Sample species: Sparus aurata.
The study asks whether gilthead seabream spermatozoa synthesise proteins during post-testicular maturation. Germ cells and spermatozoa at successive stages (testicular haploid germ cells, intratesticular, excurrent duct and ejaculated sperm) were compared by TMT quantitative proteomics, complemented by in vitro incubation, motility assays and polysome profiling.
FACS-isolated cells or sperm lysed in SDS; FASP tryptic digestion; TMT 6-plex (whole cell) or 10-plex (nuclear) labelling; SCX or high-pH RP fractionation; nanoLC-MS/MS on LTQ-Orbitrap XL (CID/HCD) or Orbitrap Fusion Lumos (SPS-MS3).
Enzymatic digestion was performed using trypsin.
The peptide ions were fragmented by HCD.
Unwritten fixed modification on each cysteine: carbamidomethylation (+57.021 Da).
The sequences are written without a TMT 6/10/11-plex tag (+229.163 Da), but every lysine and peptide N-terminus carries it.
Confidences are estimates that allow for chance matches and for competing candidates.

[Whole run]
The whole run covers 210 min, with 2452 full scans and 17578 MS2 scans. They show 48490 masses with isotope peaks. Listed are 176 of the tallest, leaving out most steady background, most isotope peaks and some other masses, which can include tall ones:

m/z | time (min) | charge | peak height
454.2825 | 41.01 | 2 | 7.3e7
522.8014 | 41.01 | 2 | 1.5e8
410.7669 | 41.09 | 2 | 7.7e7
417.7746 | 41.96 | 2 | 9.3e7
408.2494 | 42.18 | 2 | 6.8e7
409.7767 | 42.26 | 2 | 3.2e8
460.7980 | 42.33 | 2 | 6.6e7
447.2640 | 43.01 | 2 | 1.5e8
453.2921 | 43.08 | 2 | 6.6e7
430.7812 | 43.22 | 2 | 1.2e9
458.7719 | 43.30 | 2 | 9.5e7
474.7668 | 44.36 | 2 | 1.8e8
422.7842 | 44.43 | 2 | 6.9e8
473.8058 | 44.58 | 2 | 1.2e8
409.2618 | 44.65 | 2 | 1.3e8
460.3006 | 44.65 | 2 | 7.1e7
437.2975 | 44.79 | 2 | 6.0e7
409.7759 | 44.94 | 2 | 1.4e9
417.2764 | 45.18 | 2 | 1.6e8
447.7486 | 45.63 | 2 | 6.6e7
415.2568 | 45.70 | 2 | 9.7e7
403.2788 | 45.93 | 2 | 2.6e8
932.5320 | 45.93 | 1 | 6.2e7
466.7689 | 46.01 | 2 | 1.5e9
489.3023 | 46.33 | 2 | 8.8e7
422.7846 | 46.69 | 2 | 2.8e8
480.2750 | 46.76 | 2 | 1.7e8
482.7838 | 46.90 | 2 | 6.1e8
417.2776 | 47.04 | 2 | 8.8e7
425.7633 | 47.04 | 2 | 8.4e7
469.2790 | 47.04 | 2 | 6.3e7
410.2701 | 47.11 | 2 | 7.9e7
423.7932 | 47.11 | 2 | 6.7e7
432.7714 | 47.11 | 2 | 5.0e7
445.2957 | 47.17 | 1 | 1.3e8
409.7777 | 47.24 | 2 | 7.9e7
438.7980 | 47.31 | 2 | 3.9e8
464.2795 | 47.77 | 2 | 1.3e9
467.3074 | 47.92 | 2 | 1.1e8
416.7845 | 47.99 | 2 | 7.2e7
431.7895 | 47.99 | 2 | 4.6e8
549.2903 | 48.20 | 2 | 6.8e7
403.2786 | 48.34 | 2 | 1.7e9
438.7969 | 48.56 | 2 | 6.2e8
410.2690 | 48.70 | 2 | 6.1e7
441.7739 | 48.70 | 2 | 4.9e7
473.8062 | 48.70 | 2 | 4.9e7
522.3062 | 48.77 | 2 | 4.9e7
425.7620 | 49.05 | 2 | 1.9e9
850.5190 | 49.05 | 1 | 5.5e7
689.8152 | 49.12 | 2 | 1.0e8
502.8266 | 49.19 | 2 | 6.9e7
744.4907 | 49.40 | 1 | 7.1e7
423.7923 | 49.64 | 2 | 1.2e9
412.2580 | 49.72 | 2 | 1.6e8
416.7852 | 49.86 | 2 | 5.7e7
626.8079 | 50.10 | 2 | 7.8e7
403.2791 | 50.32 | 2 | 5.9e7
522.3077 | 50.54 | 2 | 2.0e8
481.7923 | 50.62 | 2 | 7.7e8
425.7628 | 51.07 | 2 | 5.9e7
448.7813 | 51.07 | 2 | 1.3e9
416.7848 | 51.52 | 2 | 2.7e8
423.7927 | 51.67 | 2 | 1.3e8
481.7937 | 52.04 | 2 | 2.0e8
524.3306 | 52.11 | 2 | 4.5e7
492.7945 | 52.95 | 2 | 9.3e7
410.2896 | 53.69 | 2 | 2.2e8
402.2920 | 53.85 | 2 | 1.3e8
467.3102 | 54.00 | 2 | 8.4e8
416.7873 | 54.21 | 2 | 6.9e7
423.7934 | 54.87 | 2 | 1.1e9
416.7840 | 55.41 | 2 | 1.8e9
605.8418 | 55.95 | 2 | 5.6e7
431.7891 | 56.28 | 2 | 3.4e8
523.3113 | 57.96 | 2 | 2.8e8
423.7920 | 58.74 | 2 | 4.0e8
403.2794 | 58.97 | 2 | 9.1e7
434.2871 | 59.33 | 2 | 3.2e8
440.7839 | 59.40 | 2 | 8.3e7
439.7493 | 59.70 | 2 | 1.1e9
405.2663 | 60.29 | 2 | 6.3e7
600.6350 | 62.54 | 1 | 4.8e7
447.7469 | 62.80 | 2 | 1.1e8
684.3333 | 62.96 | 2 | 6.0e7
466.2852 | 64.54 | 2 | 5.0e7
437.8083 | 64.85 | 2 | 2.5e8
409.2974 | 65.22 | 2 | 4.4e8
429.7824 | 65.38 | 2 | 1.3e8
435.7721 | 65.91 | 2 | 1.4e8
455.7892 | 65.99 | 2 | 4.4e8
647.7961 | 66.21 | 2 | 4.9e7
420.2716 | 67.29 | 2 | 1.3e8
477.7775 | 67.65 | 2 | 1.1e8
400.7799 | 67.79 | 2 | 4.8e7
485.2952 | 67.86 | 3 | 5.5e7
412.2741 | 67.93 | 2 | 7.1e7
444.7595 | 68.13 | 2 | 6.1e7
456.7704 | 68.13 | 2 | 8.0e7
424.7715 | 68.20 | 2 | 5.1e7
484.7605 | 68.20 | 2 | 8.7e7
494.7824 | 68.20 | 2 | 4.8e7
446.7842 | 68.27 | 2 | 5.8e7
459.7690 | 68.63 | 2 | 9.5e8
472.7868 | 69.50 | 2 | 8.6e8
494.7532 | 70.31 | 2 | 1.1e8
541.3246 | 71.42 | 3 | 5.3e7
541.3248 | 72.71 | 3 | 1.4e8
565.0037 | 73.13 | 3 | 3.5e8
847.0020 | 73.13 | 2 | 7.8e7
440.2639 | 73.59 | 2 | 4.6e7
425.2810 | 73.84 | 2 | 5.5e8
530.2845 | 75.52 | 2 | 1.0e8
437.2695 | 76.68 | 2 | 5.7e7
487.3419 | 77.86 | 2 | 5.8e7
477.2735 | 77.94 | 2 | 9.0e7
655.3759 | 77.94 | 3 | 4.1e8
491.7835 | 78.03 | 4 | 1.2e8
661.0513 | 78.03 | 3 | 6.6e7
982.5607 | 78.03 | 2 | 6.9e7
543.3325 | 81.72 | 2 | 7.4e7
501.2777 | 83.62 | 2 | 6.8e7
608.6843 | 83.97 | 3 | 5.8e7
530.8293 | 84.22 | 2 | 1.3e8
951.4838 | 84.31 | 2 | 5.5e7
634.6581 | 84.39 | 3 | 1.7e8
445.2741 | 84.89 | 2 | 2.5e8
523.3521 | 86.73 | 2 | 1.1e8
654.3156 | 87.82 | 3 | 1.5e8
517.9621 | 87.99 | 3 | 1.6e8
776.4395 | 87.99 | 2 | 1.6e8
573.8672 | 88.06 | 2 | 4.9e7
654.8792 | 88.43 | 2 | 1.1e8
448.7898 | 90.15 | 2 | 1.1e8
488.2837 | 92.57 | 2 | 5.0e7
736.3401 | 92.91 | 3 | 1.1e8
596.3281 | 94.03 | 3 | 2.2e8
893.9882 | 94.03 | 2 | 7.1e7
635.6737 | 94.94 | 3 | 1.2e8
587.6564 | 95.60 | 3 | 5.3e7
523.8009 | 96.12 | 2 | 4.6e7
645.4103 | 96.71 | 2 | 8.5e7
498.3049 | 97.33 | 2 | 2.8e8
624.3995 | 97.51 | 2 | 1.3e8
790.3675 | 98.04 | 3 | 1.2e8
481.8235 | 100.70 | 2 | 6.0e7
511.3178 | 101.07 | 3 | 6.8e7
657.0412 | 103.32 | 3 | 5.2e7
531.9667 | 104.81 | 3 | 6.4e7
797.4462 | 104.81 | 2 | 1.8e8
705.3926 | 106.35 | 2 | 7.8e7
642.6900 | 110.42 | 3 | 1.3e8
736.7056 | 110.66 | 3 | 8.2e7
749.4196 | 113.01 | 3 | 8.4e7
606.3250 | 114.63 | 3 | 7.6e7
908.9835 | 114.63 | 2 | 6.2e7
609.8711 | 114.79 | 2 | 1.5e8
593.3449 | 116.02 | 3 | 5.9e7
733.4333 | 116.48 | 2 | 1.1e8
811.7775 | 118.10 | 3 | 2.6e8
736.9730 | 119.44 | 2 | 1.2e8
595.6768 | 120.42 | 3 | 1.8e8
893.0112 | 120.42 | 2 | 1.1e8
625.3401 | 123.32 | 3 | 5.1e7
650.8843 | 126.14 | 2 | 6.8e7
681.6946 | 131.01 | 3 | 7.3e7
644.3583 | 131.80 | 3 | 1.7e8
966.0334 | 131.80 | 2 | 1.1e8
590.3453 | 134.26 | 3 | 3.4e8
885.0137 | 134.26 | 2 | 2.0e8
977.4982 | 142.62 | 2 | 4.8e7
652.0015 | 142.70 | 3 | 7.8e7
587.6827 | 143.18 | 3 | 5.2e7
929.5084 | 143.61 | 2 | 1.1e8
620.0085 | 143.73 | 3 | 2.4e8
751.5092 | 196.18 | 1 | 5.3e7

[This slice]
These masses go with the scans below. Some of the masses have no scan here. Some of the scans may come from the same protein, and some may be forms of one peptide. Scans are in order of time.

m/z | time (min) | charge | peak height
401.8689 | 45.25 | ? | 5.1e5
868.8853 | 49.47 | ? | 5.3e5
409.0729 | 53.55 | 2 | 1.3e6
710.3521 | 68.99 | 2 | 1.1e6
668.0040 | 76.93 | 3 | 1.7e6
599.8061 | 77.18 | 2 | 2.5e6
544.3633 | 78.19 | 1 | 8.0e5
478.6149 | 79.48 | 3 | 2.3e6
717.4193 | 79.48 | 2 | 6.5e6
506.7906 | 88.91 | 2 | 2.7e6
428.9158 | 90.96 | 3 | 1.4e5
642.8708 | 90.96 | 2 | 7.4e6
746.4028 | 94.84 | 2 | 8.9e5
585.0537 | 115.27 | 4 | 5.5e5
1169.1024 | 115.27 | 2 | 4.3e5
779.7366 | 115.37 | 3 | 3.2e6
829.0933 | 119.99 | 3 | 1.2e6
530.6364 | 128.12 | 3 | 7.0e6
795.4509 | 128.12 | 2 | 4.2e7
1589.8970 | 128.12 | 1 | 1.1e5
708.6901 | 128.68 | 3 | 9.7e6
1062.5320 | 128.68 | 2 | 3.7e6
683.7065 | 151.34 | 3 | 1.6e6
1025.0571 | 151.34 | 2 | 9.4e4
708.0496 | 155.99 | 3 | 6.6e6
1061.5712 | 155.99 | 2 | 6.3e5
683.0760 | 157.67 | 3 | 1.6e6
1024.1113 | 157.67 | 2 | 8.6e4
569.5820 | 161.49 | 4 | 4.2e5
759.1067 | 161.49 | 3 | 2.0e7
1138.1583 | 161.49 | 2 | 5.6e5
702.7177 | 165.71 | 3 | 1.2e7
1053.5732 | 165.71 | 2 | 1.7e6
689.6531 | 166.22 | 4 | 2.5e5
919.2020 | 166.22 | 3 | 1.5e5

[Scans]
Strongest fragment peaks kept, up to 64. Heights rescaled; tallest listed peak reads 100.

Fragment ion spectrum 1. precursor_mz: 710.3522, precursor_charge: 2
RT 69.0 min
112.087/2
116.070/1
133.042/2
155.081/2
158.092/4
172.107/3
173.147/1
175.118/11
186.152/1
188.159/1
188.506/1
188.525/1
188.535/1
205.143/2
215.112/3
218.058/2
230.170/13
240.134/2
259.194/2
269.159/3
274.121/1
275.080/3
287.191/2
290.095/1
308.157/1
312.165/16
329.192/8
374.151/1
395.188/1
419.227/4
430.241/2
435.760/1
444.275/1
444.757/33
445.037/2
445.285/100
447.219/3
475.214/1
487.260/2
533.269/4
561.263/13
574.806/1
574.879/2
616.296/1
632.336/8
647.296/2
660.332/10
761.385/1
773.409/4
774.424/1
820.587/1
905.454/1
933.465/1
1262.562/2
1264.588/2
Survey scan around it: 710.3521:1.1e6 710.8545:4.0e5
What it could be:
#1 GCNVLCGTPGR - very strong, 99%
From: RNA helicase (DDX4, A0A671UF64)
Explained peaks: Imm-R-NH3 = 112.09 | Imm-C(cam) = 133.04 | y(1)-NH3 = 158.09 | y(1) = 175.12 | y(2)-NH3 = 215.11 | tag ion = 230.17 | a(1) = 259.19 | b(1) = 287.19 | y(3)-NH3 = 312.17 | y(3) = 329.19 | internal CNV = 374.15 | a(2) = 419.23 | y(4) = 430.24 | b(2) = 447.22 | y(5) = 487.26 | a(3) = 533.27 | b(3) = 561.26 | a(4) = 632.34 | y(6) = 647.30 | b(4) = 660.33 | b(5) = 773.41 | b(5) isotope = 774.42

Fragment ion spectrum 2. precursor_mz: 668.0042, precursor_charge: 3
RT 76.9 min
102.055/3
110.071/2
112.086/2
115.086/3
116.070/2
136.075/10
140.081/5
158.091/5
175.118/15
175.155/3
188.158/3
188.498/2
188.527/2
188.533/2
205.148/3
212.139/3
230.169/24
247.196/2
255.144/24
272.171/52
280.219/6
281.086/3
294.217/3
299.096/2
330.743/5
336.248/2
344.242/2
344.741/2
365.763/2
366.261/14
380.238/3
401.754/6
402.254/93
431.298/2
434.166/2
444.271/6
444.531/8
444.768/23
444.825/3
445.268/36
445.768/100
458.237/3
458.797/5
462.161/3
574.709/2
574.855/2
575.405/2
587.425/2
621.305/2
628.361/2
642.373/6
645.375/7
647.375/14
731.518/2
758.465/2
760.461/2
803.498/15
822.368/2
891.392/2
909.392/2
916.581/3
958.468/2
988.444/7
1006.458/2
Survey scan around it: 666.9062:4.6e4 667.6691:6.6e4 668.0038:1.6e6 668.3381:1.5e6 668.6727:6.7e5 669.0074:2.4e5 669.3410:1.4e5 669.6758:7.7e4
What it could be: no confident match

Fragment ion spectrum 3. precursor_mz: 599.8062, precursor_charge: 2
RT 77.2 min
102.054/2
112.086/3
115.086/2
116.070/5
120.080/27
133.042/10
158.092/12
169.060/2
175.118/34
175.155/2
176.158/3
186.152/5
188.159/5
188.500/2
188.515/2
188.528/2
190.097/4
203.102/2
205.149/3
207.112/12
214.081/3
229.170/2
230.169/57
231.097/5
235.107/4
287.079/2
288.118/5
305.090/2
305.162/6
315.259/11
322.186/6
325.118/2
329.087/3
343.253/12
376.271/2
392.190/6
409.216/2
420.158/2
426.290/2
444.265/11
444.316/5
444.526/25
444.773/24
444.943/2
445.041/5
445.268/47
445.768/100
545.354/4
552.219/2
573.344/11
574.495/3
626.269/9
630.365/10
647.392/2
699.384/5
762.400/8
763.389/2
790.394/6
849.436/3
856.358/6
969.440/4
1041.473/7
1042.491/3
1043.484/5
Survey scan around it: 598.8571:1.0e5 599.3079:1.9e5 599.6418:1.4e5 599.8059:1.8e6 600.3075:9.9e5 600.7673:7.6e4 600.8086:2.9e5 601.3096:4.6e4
What it could be:
#1 LTEGCSFR - strong, 95%
From: 40S ribosomal protein S27 (rps27l, A0A671UH21)
Explained peaks: Imm-E = 102.05 | Imm-R-NH3 = 112.09 | Imm-F = 120.08 | Imm-C(cam) = 133.04 | y(1)-NH3 = 158.09 | y(1) = 175.12 | tag ion = 230.17 | internal GCS-H2O = 287.08 | internal TEG = 288.12 | internal GCS = 305.09 | y(2)-NH3 = 305.16 | a(1) = 315.26 | y(2) = 322.19 | b(1) = 343.25 | y(3)-NH3 = 392.19 | y(3) = 409.22 | b(2)-H2O = 426.29 | y(4)-NH3 = 552.22 | b(3) = 573.34 | y(5) = 626.27 | b(4) = 630.37 | a(5) = 762.40 | b(5) = 790.39 | y(7) = 856.36

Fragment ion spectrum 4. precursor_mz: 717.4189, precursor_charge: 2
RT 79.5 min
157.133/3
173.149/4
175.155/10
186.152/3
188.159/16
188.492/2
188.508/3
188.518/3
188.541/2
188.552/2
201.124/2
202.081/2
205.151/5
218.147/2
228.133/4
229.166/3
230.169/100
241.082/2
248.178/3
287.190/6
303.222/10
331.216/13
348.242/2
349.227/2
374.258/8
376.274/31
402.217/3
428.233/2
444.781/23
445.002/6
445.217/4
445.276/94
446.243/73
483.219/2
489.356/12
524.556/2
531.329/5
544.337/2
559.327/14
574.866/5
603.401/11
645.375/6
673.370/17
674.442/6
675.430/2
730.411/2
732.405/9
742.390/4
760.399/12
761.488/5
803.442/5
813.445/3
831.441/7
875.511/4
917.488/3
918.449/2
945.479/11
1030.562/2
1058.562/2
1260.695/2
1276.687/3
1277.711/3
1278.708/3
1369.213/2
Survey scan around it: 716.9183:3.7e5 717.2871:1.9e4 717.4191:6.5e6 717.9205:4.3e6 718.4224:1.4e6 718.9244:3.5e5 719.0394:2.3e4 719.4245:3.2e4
What it could be:
#1 TDLNSANLK - very strong, 99%
From: creatine kinase (CKB, A0A671XBF3)
Explained peaks: tag ion = 230.17 | a(1) = 303.22 | b(1) = 331.22 | y(1) = 376.27 | b(2)-H2O = 428.23 | b(2) = 446.24 | y(2) = 489.36 | a(3) = 531.33 | b(3) = 559.33 | y(3) = 603.40 | a(4) = 645.38 | b(4) = 673.37 | y(4) = 674.44 | a(5) = 732.41 | b(5)-H2O = 742.39 | b(5) = 760.40 | a(6) = 803.44 | b(6) = 831.44 | y(6) = 875.51 | a(7) = 917.49 | b(7) = 945.48 | a(8) = 1030.56 | b(8) = 1058.56

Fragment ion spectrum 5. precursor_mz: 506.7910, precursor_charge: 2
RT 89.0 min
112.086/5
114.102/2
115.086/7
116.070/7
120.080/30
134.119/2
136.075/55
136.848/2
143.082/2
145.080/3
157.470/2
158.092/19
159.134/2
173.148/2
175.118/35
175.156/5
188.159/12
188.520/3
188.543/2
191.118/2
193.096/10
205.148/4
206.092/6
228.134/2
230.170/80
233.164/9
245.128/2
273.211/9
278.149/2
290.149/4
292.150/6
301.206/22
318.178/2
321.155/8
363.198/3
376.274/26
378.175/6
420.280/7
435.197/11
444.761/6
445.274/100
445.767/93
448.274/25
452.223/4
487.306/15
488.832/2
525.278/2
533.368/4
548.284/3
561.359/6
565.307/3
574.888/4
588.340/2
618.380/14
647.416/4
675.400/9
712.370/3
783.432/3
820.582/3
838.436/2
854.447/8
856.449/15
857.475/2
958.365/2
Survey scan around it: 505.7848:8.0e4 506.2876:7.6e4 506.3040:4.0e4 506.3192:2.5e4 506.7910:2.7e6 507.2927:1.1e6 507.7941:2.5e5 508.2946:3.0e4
What it could be:
#1 AFLGGYR - strong, 90%
From: IQ motif and ubiquitin domain containing (IQUB, A0A671UIS3)
Explained peaks: Imm-R-NH3 = 112.09 | Imm-F = 120.08 | Imm-Y = 136.08 | y(1)-NH3 = 158.09 | y(1) = 175.12 | internal LGG = 228.13 | tag ion = 230.17 | a(1) = 273.21 | b(1) = 301.21 | internal FLG = 318.18 | y(2)-NH3 = 321.16 | y(3)-NH3 = 378.18 | a(2) = 420.28 | y(4)-NH3 = 435.20 | b(2) = 448.27 | y(4) = 452.22 | a(3) = 533.37 | y(5)-NH3 = 548.28 | b(3) = 561.36 | y(5) = 565.31 | b(4) = 618.38 | b(5) = 675.40 | y(6) = 712.37

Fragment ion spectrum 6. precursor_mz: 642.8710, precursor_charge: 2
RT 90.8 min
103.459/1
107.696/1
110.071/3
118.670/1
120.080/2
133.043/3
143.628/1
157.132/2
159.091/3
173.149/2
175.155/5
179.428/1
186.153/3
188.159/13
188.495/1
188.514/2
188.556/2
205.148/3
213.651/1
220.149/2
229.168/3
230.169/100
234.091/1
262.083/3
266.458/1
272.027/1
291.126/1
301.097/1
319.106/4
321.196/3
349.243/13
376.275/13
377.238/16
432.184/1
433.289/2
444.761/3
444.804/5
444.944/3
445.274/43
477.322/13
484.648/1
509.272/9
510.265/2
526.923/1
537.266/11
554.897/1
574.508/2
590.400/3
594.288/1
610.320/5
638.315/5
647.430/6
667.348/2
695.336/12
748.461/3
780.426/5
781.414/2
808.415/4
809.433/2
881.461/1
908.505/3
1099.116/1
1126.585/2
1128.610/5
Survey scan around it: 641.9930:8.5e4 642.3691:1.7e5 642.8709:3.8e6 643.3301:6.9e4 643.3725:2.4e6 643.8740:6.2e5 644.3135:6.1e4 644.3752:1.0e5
What it could be:
#1 FCTGLTK - strong, 90%
From: creatine kinase (CKB, A0A671XBF3)
Explained peaks: Imm-F = 120.08 | Imm-C(cam) = 133.04 | tag ion = 230.17 | internal CTG-H2O = 301.10 | internal CTG = 319.11 | a(1) = 349.24 | y(1) = 376.28 | b(1) = 377.24 | internal CTGL = 432.18 | y(2) = 477.32 | a(2) = 509.27 | b(2) = 537.27 | y(3) = 590.40 | a(3) = 610.32 | b(3) = 638.32 | y(4) = 647.43 | a(4) = 667.35 | b(4) = 695.34 | a(5) = 780.43 | b(5) = 808.42 | y(6) = 908.51

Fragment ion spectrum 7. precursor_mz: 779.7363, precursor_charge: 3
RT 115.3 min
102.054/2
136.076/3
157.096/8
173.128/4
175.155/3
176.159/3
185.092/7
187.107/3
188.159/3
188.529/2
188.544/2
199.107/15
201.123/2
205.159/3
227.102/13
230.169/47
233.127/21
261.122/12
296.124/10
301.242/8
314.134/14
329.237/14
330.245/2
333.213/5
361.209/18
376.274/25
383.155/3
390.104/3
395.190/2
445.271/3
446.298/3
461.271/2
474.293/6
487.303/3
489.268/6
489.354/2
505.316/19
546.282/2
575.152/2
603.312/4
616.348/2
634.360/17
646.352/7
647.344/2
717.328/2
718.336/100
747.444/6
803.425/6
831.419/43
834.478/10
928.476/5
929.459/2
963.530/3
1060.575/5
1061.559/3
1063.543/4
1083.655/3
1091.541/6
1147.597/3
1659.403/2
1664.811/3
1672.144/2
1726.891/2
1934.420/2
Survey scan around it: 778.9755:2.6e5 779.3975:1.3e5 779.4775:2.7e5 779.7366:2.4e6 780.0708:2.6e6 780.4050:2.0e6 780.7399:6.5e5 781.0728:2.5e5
What it could be:
#1 VCGGDLPYVSPESLEEK - very strong, 99%
From: Atlastin 3 (ATL3, A0A671UIP9)
Explained peaks: Imm-E = 102.05 | Imm-Y = 136.08 | internal SP-CO = 157.10 | internal SL-CO = 173.13 | internal SP = 185.09 | internal VS = 187.11 | internal PE-CO = 199.11 | internal SL = 201.12 | internal PE = 227.10 | tag ion = 230.17 | internal PY-CO = 233.13 | internal PY = 261.12 | internal SPE-H2O = 296.12 | a(1) = 301.24 | internal SPE = 314.13 | b(1) = 329.24 | b(1) isotope = 330.25 | y(1) = 376.27 | internal CGGD = 390.10 | a(2) = 461.27 | y(2)-H2O = 487.30 | b(2) = 489.27 | y(2) = 505.32 | b(3) = 546.28 | b(4) = 603.31 | y(3)-H2O = 616.35 | y(3) = 634.36 | b(5) = 718.34 | y(4) = 747.44 | a(6) = 803.43 | b(6) = 831.42 | y(5) = 834.48 | b(7) = 928.48 | y(6) = 963.53 | y(7) = 1060.58 | a(8) = 1063.54 | b(8) = 1091.54 | y(8) = 1147.60

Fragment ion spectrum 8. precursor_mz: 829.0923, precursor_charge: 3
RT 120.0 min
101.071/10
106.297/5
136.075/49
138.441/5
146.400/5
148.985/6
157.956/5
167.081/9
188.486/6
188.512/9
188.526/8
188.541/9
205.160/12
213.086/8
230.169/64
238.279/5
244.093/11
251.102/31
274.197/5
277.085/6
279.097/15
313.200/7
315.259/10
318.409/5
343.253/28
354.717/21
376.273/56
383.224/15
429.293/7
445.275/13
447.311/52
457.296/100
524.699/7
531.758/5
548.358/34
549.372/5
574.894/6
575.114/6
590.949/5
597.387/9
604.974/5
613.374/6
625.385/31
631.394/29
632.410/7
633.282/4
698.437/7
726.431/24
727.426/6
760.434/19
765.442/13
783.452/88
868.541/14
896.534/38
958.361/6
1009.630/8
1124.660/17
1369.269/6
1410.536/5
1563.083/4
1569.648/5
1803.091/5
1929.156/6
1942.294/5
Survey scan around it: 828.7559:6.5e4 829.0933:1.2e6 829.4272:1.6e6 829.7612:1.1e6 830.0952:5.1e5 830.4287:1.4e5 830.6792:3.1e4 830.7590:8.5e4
What it could be:
#1 LNPATGLIDYDQM[Oxidation]EMTAK - moderate, 70%
#2 LNPATGLIDYDQMEM[Oxidation]TAK - very weak, 30%
Localization is not certain.
From: Serine hydroxymethyltransferase (SHMT2, A0A671XUY7)
Explained peaks (best match): Imm-Q = 101.07 | Imm-Y = 136.08 | tag ion = 230.17 | internal DQ = 244.09 | internal DY-CO = 251.10 | internal M[Oxidation]E = 277.09 | internal DY = 279.10 | a(1) = 315.26 | b(1) = 343.25 | y(1) = 376.27 | y(2) = 447.31 | b(2) = 457.30 | y(3) = 548.36 | a(4) = 597.39 | b(4) = 625.39 | a(5) = 698.44 | b(5) = 726.43 | b(5) isotope = 727.43 | b(6)-H2O = 765.44 | b(6) = 783.45 | a(7) = 868.54 | b(7) = 896.53

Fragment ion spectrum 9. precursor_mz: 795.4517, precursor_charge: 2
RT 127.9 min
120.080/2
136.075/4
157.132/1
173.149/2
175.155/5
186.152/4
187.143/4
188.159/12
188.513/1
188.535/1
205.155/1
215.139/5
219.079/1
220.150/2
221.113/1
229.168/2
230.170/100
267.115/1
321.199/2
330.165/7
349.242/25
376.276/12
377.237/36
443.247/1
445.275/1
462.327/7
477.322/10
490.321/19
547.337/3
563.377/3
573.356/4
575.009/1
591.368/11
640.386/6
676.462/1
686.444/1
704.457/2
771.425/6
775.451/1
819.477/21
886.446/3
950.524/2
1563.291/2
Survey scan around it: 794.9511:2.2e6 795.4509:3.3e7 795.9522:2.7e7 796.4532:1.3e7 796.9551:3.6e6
What it could be:
#1 FLTLDMYTK - very strong, 99%
From: creatine kinase (CKB, A0A671XBF3)
Explained peaks: Imm-F = 120.08 | Imm-Y = 136.08 | internal LT-CO = 187.14 | internal LT = 215.14 | tag ion = 230.17 | internal TLD = 330.17 | a(1) = 349.24 | y(1) = 376.28 | b(1) = 377.24 | internal LTLD = 443.25 | a(2) = 462.33 | y(2) = 477.32 | b(2) = 490.32 | a(3) = 563.38 | b(3)-H2O = 573.36 | b(3) = 591.37 | y(3) = 640.39 | a(4) = 676.46 | b(4)-H2O = 686.44 | b(4) = 704.46 | y(4) = 771.43 | b(5) = 819.48 | y(5) = 886.45 | b(6) = 950.52

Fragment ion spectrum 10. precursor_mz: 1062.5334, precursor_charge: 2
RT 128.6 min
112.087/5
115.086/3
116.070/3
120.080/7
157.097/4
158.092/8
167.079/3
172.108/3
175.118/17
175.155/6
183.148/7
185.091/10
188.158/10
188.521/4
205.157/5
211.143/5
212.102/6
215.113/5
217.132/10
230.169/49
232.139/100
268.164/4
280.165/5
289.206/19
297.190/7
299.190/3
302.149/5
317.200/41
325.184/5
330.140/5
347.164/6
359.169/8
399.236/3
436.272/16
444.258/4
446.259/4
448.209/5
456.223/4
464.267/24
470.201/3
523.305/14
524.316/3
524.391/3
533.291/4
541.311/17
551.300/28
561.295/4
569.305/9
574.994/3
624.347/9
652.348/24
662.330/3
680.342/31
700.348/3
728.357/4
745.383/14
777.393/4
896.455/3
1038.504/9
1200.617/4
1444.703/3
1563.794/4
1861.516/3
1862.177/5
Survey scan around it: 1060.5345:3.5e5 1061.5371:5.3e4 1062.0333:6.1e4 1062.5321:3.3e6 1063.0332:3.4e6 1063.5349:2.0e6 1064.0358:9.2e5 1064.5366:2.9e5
What it could be:
#1 SFSEPFGGPLMPSITDGR - very strong, 99%
From: Myeloid leukemia factor 1 (MLF1, A0A671WHC9)
Explained peaks: Imm-R-NH3 = 112.09 | Imm-F = 120.08 | internal PS-CO = 157.10 | y(1)-NH3 = 158.09 | internal PS-H2O = 167.08 | y(1) = 175.12 | internal PL-CO = 183.15 | internal PS = 185.09 | internal PL = 211.14 | internal GGP = 212.10 | y(2)-NH3 = 215.11 | tag ion = 230.17 | y(2) = 232.14 | internal GPL = 268.16 | a(1) = 289.21 | internal PFG = 302.15 | b(1) = 317.20 | internal GGPL = 325.18 | y(3)-NH3 = 330.14 | y(3) = 347.16 | internal PFGG = 359.17 | a(2) = 436.27 | b(2)-H2O = 446.26 | y(4) = 448.21 | internal PFGGP = 456.22 | b(2) = 464.27 | a(3) = 523.31 | a(3) isotope = 524.32 | b(3)-H2O = 533.29 | b(3) = 551.30 | y(5) = 561.30 | internal PFGGPL = 569.31 | a(4) = 652.35 | b(4)-H2O = 662.33 | b(4) = 680.34 | y(7)-NH3 = 728.36 | y(7) = 745.38 | b(5) = 777.39 | b(8) = 1038.50 | y(14) = 1444.70

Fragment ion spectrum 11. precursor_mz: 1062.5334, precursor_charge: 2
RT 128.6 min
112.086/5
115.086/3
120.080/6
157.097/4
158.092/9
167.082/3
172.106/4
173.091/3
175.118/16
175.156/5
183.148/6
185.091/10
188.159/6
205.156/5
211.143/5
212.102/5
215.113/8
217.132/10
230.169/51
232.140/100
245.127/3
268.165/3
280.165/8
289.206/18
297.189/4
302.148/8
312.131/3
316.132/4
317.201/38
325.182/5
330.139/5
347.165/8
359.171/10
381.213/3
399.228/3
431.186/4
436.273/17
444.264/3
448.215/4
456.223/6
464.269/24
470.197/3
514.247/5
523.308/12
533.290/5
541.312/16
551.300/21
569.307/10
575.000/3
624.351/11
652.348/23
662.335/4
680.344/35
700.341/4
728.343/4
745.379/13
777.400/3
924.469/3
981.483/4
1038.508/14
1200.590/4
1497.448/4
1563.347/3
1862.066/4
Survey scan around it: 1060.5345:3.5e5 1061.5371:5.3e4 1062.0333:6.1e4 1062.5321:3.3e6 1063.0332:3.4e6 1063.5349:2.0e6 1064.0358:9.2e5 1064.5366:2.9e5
The same precursor as scan 10 and at about the same time. The peaks in common include that scan's b(4), b(5), b(8), y(1), y(2), y(3), y(4) and y(7).
What it could be:
#1 SFSEPFGGPLMPSITDGR - very strong, 99%
From: Myeloid leukemia factor 1 (MLF1, A0A671WHC9)
Explained peaks: Imm-R-NH3 = 112.09 | Imm-F = 120.08 | internal PS-CO = 157.10 | y(1)-NH3 = 158.09 | internal PS-H2O = 167.08 | y(1) = 175.12 | internal PL-CO = 183.15 | internal PS = 185.09 | internal PL = 211.14 | internal GGP = 212.10 | y(2)-NH3 = 215.11 | internal PF-CO = 217.13 | tag ion = 230.17 | y(2) = 232.14 | internal PF = 245.13 | internal GPL = 268.17 | a(1) = 289.21 | internal PFG = 302.15 | internal MPS = 316.13 | b(1) = 317.20 | internal GGPL = 325.18 | y(3)-NH3 = 330.14 | y(3) = 347.17 | internal PFGG = 359.17 | internal PSIT = 399.23 | y(4)-NH3 = 431.19 | a(2) = 436.27 | y(4) = 448.22 | internal PFGGP = 456.22 | b(2) = 464.27 | internal PSITD = 514.25 | a(3) = 523.31 | b(3)-H2O = 533.29 | b(3) = 551.30 | internal PFGGPL = 569.31 | a(4) = 652.35 | b(4)-H2O = 662.34 | b(4) = 680.34 | y(7) = 745.38 | b(5) = 777.40 | b(6) = 924.47 | b(7) = 981.48 | b(8) = 1038.51 | y(12) = 1200.59

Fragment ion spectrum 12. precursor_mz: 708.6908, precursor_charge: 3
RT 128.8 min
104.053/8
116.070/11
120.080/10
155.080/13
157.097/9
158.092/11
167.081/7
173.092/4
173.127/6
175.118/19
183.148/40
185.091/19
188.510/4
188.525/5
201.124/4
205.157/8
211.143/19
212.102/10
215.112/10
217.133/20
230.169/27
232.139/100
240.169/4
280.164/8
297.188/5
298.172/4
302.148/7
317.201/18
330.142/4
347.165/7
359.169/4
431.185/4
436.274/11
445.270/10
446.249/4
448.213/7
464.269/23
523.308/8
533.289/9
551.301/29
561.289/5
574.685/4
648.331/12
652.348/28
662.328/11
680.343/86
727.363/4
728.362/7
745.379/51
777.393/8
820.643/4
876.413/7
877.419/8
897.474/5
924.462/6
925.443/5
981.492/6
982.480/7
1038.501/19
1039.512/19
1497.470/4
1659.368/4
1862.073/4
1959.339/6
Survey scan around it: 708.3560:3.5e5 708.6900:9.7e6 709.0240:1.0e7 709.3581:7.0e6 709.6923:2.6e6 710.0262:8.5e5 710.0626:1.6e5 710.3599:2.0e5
The same neutral mass as scan 10, in a different charge state and at about the same time. Shared peaks include that scan's b(4), b(5), b(8), y(1), y(2), y(3), y(4) and y(7).
What it could be:
#1 SFSEPFGGPLMPSITDGR - very strong, 99%
From: Myeloid leukemia factor 1 (MLF1, A0A671WHC9)
Explained peaks: Imm-M = 104.05 | Imm-F = 120.08 | internal GP = 155.08 | internal PS-CO = 157.10 | y(1)-NH3 = 158.09 | internal PS-H2O = 167.08 | internal SI-CO = 173.13 | y(1) = 175.12 | internal PL-CO = 183.15 | internal PS = 185.09 | internal SI = 201.12 | internal PL = 211.14 | internal GGP = 212.10 | y(2)-NH3 = 215.11 | tag ion = 230.17 | y(2) = 232.14 | internal PSI-H2O = 280.16 | internal PSI = 298.17 | internal PFG = 302.15 | b(1) = 317.20 | y(3)-NH3 = 330.14 | y(3) = 347.17 | internal PFGG = 359.17 | y(4)-NH3 = 431.19 | a(2) = 436.27 | y(4) = 448.21 | b(2) = 464.27 | a(3) = 523.31 | b(3)-H2O = 533.29 | b(3) = 551.30 | y(6) = 648.33 | a(4) = 652.35 | b(4)-H2O = 662.33 | b(4) = 680.34 | y(7)-H2O = 727.36 | y(7)-NH3 = 728.36 | y(7) = 745.38 | b(5) = 777.39 | y(8) = 876.41 | b(6) = 924.46 | b(7) = 981.49 | b(7) isotope = 982.48 | b(8) = 1038.50 | b(8) isotope = 1039.51

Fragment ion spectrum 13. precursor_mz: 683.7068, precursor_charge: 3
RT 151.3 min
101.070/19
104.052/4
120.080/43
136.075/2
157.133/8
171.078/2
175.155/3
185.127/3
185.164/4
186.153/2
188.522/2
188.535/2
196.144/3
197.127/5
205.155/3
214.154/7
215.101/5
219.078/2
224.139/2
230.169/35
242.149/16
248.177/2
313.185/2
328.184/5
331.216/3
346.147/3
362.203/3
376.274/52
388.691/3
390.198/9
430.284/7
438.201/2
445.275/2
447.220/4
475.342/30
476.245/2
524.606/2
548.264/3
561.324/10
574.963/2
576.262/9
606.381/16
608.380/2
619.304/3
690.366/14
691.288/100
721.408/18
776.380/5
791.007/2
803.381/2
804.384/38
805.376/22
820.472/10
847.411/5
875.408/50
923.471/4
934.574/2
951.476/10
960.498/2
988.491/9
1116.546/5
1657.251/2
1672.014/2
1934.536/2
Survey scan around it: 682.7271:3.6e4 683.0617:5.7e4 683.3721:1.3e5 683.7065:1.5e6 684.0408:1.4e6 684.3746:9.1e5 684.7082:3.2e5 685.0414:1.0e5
What it could be:
#1 CGEDIALQIVDMVK - very strong, 99%
From: D-3-phosphoglycerate dehydrogenase (PHGDH, A0A671YUI3)
Explained peaks: Imm-Q = 101.07 | Imm-M = 104.05 | internal IA-CO = 157.13 | internal IA = 185.13 | internal LQ-CO = 214.15 | internal VD = 215.10 | tag ion = 230.17 | internal LQ = 242.15 | internal ALQ = 313.19 | internal IVD = 328.18 | internal VDM = 346.15 | a(1) = 362.20 | y(1) = 376.27 | b(1) = 390.20 | b(2) = 447.22 | y(2) = 475.34 | a(3) = 548.26 | b(3) = 576.26 | y(3) = 606.38 | b(4) = 691.29 | y(4) = 721.41 | y(5) = 820.47 | a(6) = 847.41 | b(6) = 875.41 | a(7) = 960.50 | b(7) = 988.49 | b(8) = 1116.55

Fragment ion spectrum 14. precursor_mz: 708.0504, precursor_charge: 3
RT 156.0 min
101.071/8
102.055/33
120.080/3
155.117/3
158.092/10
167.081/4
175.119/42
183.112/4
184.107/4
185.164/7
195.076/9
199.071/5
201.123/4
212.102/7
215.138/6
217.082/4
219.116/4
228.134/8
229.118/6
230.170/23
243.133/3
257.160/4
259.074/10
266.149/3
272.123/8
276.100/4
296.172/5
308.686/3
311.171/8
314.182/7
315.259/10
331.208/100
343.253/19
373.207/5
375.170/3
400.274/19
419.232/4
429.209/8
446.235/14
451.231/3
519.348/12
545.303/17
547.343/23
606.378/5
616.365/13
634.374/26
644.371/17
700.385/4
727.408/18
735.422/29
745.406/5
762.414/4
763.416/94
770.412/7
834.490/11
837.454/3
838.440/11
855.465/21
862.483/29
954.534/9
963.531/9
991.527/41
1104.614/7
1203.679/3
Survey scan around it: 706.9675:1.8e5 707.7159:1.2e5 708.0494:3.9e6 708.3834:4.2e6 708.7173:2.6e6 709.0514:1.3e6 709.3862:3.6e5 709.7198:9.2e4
What it could be:
#1 LGFSEVELVQM[Oxidation]VVDGVR - very strong, 99%
From: creatine kinase (CKB, A0A671XBF3)
Explained peaks: Imm-Q = 101.07 | Imm-E = 102.06 | Imm-F = 120.08 | y(1)-NH3 = 158.09 | y(1) = 175.12 | internal SE-H2O = 199.07 | internal EV-CO = 201.12 | internal EL-CO = 215.14 | internal SE = 217.08 | internal VQ = 228.13 | internal EV = 229.12 | tag ion = 230.17 | internal EL = 243.13 | y(2)-NH3 = 257.16 | internal VDG = 272.12 | internal QM[Oxidation] = 276.10 | y(3)-NH3 = 314.18 | a(1) = 315.26 | y(3) = 331.21 | b(1) = 343.25 | internal VQM[Oxidation] = 375.17 | b(2) = 400.27 | y(4)-NH3 = 429.21 | y(4) = 446.24 | y(8)-H2O^2+ = 451.23 | a(3) = 519.35 | y(5) = 545.30 | b(3) = 547.34 | a(4) = 606.38 | b(4)-H2O = 616.37 | b(4) = 634.37 | y(6) = 644.37 | y(7)-CH4SO = 727.41 | a(5) = 735.42 | b(5)-H2O = 745.41 | b(5) = 763.42 | a(6) = 834.49 | y(8)-CH4SO = 855.47 | b(6) = 862.48 | y(9)-CH4SO = 954.53 | a(7) = 963.53 | b(7) = 991.53 | b(8) = 1104.61 | b(9) = 1203.68

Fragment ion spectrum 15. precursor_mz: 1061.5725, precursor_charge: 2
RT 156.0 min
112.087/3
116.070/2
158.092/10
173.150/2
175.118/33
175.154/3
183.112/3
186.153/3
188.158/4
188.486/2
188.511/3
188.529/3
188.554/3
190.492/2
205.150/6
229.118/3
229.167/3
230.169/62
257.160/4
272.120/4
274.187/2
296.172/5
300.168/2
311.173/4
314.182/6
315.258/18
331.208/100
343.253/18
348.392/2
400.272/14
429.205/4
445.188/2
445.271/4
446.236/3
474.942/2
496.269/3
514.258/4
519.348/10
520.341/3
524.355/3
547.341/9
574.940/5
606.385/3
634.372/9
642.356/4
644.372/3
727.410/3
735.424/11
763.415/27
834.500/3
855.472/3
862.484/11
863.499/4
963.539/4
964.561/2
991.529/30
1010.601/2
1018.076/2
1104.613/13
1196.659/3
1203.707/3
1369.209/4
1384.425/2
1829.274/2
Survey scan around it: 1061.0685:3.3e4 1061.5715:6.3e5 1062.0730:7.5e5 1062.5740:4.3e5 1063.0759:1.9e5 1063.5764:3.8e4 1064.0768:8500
Same neutral mass as scan 14, in a different charge state and at about the same time. Recurring here: scan 14's b(5), b(6), b(7), b(8), y(1), y(3), y(4) and y(6).
What it could be:
#1 LGFSEVELVQM[Oxidation]VVDGVR - very strong, 99%
From: creatine kinase (CKB, A0A671XBF3)
Explained peaks: Imm-R-NH3 = 112.09 | y(1)-NH3 = 158.09 | y(1) = 175.12 | internal EV = 229.12 | tag ion = 230.17 | y(2)-NH3 = 257.16 | internal VDG = 272.12 | y(2) = 274.19 | y(3)-NH3 = 314.18 | a(1) = 315.26 | y(3) = 331.21 | b(1) = 343.25 | b(2) = 400.27 | y(4)-NH3 = 429.21 | internal SEVE = 445.19 | y(4) = 446.24 | a(3) = 519.35 | b(3) = 547.34 | a(4) = 606.39 | b(4) = 634.37 | y(6) = 644.37 | y(7)-CH4SO = 727.41 | a(5) = 735.42 | b(5) = 763.42 | a(6) = 834.50 | y(8)-CH4SO = 855.47 | b(6) = 862.48 | b(6) isotope = 863.50 | a(7) = 963.54 | b(7) = 991.53 | b(8) = 1104.61 | y(11)-CH4SO = 1196.66

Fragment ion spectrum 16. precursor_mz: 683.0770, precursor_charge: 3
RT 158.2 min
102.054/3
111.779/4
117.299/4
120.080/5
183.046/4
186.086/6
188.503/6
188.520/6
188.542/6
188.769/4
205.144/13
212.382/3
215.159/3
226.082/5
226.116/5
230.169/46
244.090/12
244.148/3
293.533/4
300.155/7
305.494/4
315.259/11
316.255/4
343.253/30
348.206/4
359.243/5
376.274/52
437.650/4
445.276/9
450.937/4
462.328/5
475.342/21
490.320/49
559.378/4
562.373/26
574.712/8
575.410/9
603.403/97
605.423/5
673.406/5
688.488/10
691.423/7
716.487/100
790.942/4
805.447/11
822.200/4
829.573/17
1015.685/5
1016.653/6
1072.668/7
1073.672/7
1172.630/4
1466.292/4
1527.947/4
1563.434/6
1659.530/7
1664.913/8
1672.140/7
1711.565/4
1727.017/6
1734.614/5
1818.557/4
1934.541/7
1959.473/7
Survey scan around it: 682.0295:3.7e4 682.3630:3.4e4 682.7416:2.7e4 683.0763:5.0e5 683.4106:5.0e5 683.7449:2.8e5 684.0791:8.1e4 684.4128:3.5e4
What it could be:
#1 IFLIIADGVANESVK - very strong, 99%
From: Karyopherin (importin) beta 3 (IPO5, A0A671UIE3)
Explained peaks: Imm-E = 102.05 | Imm-F = 120.08 | internal AN = 186.09 | internal NE-H2O = 226.08 | tag ion = 230.17 | internal NE = 244.09 | internal IAD = 300.16 | a(1) = 315.26 | b(1) = 343.25 | y(1) = 376.27 | a(2) = 462.33 | y(2) = 475.34 | b(2) = 490.32 | y(3) = 562.37 | a(3) = 575.41 | b(3) = 603.40 | y(4)-H2O = 673.41 | a(4) = 688.49 | b(4) = 716.49 | b(5) = 829.57

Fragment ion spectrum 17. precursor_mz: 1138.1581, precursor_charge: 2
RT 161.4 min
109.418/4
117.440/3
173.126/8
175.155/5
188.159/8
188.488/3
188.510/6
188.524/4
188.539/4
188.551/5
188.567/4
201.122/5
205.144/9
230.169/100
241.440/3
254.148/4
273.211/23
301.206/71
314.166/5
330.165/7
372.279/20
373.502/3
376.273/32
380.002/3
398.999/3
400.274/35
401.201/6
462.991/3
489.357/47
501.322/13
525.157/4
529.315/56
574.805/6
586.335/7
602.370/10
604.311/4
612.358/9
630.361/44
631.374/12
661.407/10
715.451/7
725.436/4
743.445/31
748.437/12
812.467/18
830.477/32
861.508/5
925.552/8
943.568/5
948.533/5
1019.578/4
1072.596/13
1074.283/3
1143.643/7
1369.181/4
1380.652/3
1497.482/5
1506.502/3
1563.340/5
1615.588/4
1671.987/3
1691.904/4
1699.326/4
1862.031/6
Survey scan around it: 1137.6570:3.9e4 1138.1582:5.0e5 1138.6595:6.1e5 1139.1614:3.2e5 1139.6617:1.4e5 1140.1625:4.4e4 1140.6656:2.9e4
What it could be:
#1 AVETLSIEALASLSGDLK - very strong, 99%
From: creatine kinase (CKB, A0A671XBF3)
Explained peaks: internal LS-CO = 173.13 | internal LS = 201.12 | tag ion = 230.17 | a(1) = 273.21 | b(1) = 301.21 | internal IEA = 314.17 | internal VET = 330.17 | a(2) = 372.28 | y(1) = 376.27 | b(2) = 400.27 | internal SIEA = 401.20 | y(2) = 489.36 | a(3) = 501.32 | b(3) = 529.32 | a(4) = 602.37 | b(4)-H2O = 612.36 | b(4) = 630.36 | b(4) isotope = 631.37 | y(4) = 661.41 | a(5) = 715.45 | b(5)-H2O = 725.44 | b(5) = 743.45 | y(5) = 748.44 | b(6)-H2O = 812.47 | b(6) = 830.48 | y(6) = 861.51 | b(7)-H2O = 925.55 | b(7) = 943.57 | y(8) = 1019.58 | b(8) = 1072.60 | b(9) = 1143.64

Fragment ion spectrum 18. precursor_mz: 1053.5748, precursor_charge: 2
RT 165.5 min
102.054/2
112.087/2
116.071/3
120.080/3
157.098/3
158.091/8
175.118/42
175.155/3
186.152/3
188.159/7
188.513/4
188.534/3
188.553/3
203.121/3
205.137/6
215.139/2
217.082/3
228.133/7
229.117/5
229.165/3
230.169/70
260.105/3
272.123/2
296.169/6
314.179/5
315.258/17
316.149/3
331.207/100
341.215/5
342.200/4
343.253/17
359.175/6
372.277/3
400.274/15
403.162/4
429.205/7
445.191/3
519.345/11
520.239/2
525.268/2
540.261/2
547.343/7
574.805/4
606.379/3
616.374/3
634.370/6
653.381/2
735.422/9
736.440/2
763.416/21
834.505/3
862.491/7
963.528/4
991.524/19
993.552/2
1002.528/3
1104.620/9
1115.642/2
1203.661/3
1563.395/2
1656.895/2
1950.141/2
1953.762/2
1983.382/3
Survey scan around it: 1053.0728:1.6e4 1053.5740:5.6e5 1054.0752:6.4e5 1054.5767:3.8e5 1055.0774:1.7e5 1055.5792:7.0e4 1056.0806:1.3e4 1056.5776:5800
Compared with scan 14, this peptide measures about 15.99 Da lighter. Recurring here: that scan's b(3), b(4), b(5), b(6), b(7), b(8), y(1) and y(3).
What it could be:
#1 LGFSEVELVQMVVDGVR - very strong, 99%
From: creatine kinase (CKB, A0A671XBF3)
Explained peaks: Imm-E = 102.05 | Imm-R-NH3 = 112.09 | Imm-F = 120.08 | internal GV = 157.10 | y(1)-NH3 = 158.09 | y(1) = 175.12 | internal SE = 217.08 | internal VQ = 228.13 | internal EV = 229.12 | tag ion = 230.17 | internal QM = 260.11 | internal VDG = 272.12 | y(3)-NH3 = 314.18 | a(1) = 315.26 | internal SEV = 316.15 | y(3) = 331.21 | internal LVQ = 341.22 | internal VEL = 342.20 | b(1) = 343.25 | internal VQM = 359.18 | a(2) = 372.28 | b(2) = 400.27 | y(4)-NH3 = 429.21 | internal SEVE = 445.19 | a(3) = 519.35 | b(3) = 547.34 | a(4) = 606.38 | b(4) = 634.37 | a(5) = 735.42 | b(5) = 763.42 | b(6) = 862.49 | a(7) = 963.53 | b(7) = 991.52 | y(9) = 1002.53 | b(8) = 1104.62

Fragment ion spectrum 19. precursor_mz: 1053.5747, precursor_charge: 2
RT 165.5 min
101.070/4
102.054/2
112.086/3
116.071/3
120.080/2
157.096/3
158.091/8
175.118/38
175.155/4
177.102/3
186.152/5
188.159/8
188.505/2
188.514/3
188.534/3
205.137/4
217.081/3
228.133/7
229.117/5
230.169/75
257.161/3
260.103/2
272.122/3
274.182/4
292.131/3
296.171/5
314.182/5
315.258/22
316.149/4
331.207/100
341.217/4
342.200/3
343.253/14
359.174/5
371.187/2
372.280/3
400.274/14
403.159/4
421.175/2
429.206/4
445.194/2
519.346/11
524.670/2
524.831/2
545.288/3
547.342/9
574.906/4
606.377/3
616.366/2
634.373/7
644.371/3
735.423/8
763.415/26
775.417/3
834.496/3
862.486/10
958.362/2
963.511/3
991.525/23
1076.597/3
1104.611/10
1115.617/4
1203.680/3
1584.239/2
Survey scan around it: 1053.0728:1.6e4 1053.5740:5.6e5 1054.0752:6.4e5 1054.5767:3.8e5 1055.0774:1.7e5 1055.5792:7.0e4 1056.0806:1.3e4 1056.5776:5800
Same precursor as scan 18 and at about the same time. Shared peaks include that scan's b(3), b(4), b(5), b(6), b(7), b(8), y(1) and y(3).
What it could be:
#1 LGFSEVELVQMVVDGVR - very strong, 99%
From: creatine kinase (CKB, A0A671XBF3)
Explained peaks: Imm-Q = 101.07 | Imm-E = 102.05 | Imm-R-NH3 = 112.09 | Imm-F = 120.08 | internal GV = 157.10 | y(1)-NH3 = 158.09 | y(1) = 175.12 | internal SE = 217.08 | internal VQ = 228.13 | internal EV = 229.12 | tag ion = 230.17 | y(2)-NH3 = 257.16 | internal QM = 260.10 | internal VDG = 272.12 | y(2) = 274.18 | internal GFS = 292.13 | y(3)-NH3 = 314.18 | a(1) = 315.26 | internal SEV = 316.15 | y(3) = 331.21 | internal LVQ = 341.22 | internal VEL = 342.20 | b(1) = 343.25 | internal VQM = 359.17 | internal VVDG = 371.19 | a(2) = 372.28 | b(2) = 400.27 | internal GFSE = 421.18 | y(4)-NH3 = 429.21 | internal SEVE = 445.19 | a(3) = 519.35 | b(3) = 547.34 | a(4) = 606.38 | b(4)-H2O = 616.37 | b(4) = 634.37 | y(6) = 644.37 | a(5) = 735.42 | b(5) = 763.42 | a(6) = 834.50 | b(6) = 862.49 | b(7) = 991.53 | b(8) = 1104.61 | y(10) = 1115.62 | b(9) = 1203.68

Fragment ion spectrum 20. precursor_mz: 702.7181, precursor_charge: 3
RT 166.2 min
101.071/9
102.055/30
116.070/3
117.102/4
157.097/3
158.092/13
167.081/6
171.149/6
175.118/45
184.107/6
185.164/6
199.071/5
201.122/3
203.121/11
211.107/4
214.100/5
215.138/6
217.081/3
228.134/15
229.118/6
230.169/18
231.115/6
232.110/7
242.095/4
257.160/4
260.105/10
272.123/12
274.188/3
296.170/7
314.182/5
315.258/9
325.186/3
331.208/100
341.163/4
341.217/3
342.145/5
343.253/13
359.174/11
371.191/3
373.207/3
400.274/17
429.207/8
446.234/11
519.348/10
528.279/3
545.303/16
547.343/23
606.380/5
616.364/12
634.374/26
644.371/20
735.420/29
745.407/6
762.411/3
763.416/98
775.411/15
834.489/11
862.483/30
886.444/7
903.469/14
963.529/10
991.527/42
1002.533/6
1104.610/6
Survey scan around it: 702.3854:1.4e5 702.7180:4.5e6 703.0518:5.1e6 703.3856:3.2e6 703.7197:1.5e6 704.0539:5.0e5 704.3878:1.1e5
Same neutral mass as scan 19, at another charge. The peaks in common include that scan's b(5), b(6), b(7), b(8), y(1), y(2), y(3) and y(6).
What it could be:
#1 LGFSEVELVQMVVDGVR - very strong, 99%
From: creatine kinase (CKB, A0A671XBF3)
Explained peaks: Imm-Q = 101.07 | Imm-E = 102.06 | internal GV = 157.10 | y(1)-NH3 = 158.09 | y(1) = 175.12 | internal SE-H2O = 199.07 | internal EV-CO = 201.12 | internal MV-CO = 203.12 | internal EV-H2O = 211.11 | internal SE = 217.08 | internal VQ = 228.13 | internal EV = 229.12 | tag ion = 230.17 | internal MV = 231.12 | internal QM-CO = 232.11 | y(2)-NH3 = 257.16 | internal QM = 260.11 | internal VDG = 272.12 | y(2) = 274.19 | y(3)-NH3 = 314.18 | a(1) = 315.26 | y(3) = 331.21 | internal LVQ = 341.22 | b(1) = 343.25 | internal VQM = 359.17 | internal VVDG = 371.19 | b(2) = 400.27 | y(4)-NH3 = 429.21 | y(4) = 446.23 | a(3) = 519.35 | y(5)-NH3 = 528.28 | y(5) = 545.30 | b(3) = 547.34 | a(4) = 606.38 | b(4)-H2O = 616.36 | b(4) = 634.37 | y(6) = 644.37 | a(5) = 735.42 | b(5)-H2O = 745.41 | b(5) = 763.42 | y(7) = 775.41 | a(6) = 834.49 | b(6) = 862.48 | y(8)-NH3 = 886.44 | y(8) = 903.47 | a(7) = 963.53 | b(7) = 991.53 | y(9) = 1002.53 | b(8) = 1104.61

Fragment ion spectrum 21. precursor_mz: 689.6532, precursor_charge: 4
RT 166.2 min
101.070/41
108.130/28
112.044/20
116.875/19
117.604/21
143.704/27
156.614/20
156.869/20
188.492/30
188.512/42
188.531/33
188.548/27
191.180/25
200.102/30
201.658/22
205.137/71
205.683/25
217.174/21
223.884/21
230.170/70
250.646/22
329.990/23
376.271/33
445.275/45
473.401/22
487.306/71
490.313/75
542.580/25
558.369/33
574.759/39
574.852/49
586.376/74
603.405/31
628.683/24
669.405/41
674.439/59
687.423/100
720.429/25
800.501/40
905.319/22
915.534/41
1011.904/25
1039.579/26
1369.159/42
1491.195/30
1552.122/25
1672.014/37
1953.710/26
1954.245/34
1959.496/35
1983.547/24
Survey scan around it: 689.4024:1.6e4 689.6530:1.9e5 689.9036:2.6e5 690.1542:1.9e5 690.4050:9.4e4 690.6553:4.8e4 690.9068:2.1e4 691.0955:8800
What it could be:
#1 TVGVTIDQAAGVVLEQATVALNK - strong, 90%
From: Atlastin 3 (ATL3, A0A671UIP9)
Explained peaks: Imm-Q = 101.07 | internal AAG = 200.10 | tag ion = 230.17 | y(1) = 376.27 | b(3) = 487.31 | y(2) = 490.31 | b(4) = 586.38 | y(3) = 603.41 | b(5)-H2O = 669.41 | y(4) = 674.44 | b(5) = 687.42 | b(6) = 800.50 | b(7) = 915.53

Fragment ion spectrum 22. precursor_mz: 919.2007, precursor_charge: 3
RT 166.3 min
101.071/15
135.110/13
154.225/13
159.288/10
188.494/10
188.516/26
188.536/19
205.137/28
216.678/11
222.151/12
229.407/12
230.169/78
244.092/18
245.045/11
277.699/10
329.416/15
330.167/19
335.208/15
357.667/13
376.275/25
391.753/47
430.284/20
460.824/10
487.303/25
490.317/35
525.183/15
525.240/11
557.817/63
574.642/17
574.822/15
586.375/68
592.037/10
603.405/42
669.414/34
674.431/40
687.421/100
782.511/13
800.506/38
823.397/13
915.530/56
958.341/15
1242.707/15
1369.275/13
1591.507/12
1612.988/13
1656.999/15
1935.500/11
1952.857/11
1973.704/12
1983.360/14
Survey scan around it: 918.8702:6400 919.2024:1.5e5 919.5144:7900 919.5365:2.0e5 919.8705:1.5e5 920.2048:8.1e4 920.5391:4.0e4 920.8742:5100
The same neutral mass as scan 21, in a different charge state and at about the same time. The peaks in common include that scan's b(4), b(5), b(6), b(7), y(1), y(2), y(3) and y(4).
What it could be:
#1 TVGVTIDQAAGVVLEQATVALNK - very strong, 99%
From: Atlastin 3 (ATL3, A0A671UIP9)
Explained peaks: Imm-Q = 101.07 | tag ion = 230.17 | internal DQ = 244.09 | internal TID = 330.17 | y(1) = 376.28 | b(2) = 430.28 | b(3) = 487.30 | y(2) = 490.32 | b(4) = 586.38 | y(3) = 603.41 | b(5)-H2O = 669.41 | y(4) = 674.43 | b(5) = 687.42 | b(6) = 800.51 | b(7) = 915.53

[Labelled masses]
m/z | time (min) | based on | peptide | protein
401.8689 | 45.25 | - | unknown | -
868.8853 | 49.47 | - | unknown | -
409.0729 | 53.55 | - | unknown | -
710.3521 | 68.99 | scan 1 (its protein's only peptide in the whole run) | GCNVLCGTPGR | DDX4 (rests on one peptide)
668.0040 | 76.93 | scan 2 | unknown | -
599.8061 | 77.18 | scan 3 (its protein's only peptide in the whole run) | LTEGCSFR | rps27l (rests on one peptide)
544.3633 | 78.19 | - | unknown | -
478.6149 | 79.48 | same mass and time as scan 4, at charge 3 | TDLNSANLK | CKB
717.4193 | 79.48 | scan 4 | TDLNSANLK | CKB
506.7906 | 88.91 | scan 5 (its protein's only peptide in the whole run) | AFLGGYR | IQUB (rests on one peptide)
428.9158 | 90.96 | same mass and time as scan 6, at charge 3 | FCTGLTK | CKB
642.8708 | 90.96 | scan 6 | FCTGLTK | CKB
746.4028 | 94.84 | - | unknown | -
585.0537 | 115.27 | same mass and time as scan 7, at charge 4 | VCGGDLPYVSPESLEEK | ATL3
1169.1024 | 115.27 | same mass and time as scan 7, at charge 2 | VCGGDLPYVSPESLEEK | ATL3
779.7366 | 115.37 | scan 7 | VCGGDLPYVSPESLEEK | ATL3
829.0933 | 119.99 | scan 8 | LNPATGLIDYDQM[Oxidation]EMTAK (site uncertain) | SHMT2
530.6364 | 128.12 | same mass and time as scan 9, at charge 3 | FLTLDMYTK | CKB
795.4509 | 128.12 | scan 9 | FLTLDMYTK | CKB
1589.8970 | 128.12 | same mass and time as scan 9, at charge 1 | FLTLDMYTK | CKB
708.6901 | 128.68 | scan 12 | SFSEPFGGPLMPSITDGR | MLF1
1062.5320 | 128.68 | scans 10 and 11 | SFSEPFGGPLMPSITDGR | MLF1
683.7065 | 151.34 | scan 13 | CGEDIALQIVDMVK | PHGDH
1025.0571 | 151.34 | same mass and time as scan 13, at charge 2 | CGEDIALQIVDMVK | PHGDH
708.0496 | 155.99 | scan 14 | LGFSEVELVQM[Oxidation]VVDGVR | CKB
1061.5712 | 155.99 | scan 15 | LGFSEVELVQM[Oxidation]VVDGVR | CKB
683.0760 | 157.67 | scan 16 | IFLIIADGVANESVK | IPO5
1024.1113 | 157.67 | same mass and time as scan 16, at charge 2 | IFLIIADGVANESVK | IPO5
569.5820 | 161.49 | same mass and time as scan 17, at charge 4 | AVETLSIEALASLSGDLK | CKB
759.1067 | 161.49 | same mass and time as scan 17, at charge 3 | AVETLSIEALASLSGDLK | CKB
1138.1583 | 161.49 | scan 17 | AVETLSIEALASLSGDLK | CKB
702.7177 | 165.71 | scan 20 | LGFSEVELVQMVVDGVR | CKB
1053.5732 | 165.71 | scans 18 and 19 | LGFSEVELVQMVVDGVR | CKB
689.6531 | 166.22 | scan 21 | TVGVTIDQAAGVVLEQATVALNK | ATL3
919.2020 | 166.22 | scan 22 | TVGVTIDQAAGVVLEQATVALNK | ATL3

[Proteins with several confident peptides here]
- Scans 4, 6, 9, 14, 15, 17, 18, 19 and 20: 5 peptides of creatine kinase (CKB, A0A671XBF3). These scans cover residues 39-47, 114-122, 159-176, 259-265 and 348-364 of its 387 residues.
- Scans 7, 21 and 22: 2 peptides of Atlastin 3 (ATL3, A0A671UIP9). These scans cover residues 348-364 and 476-498 of its 511 residues.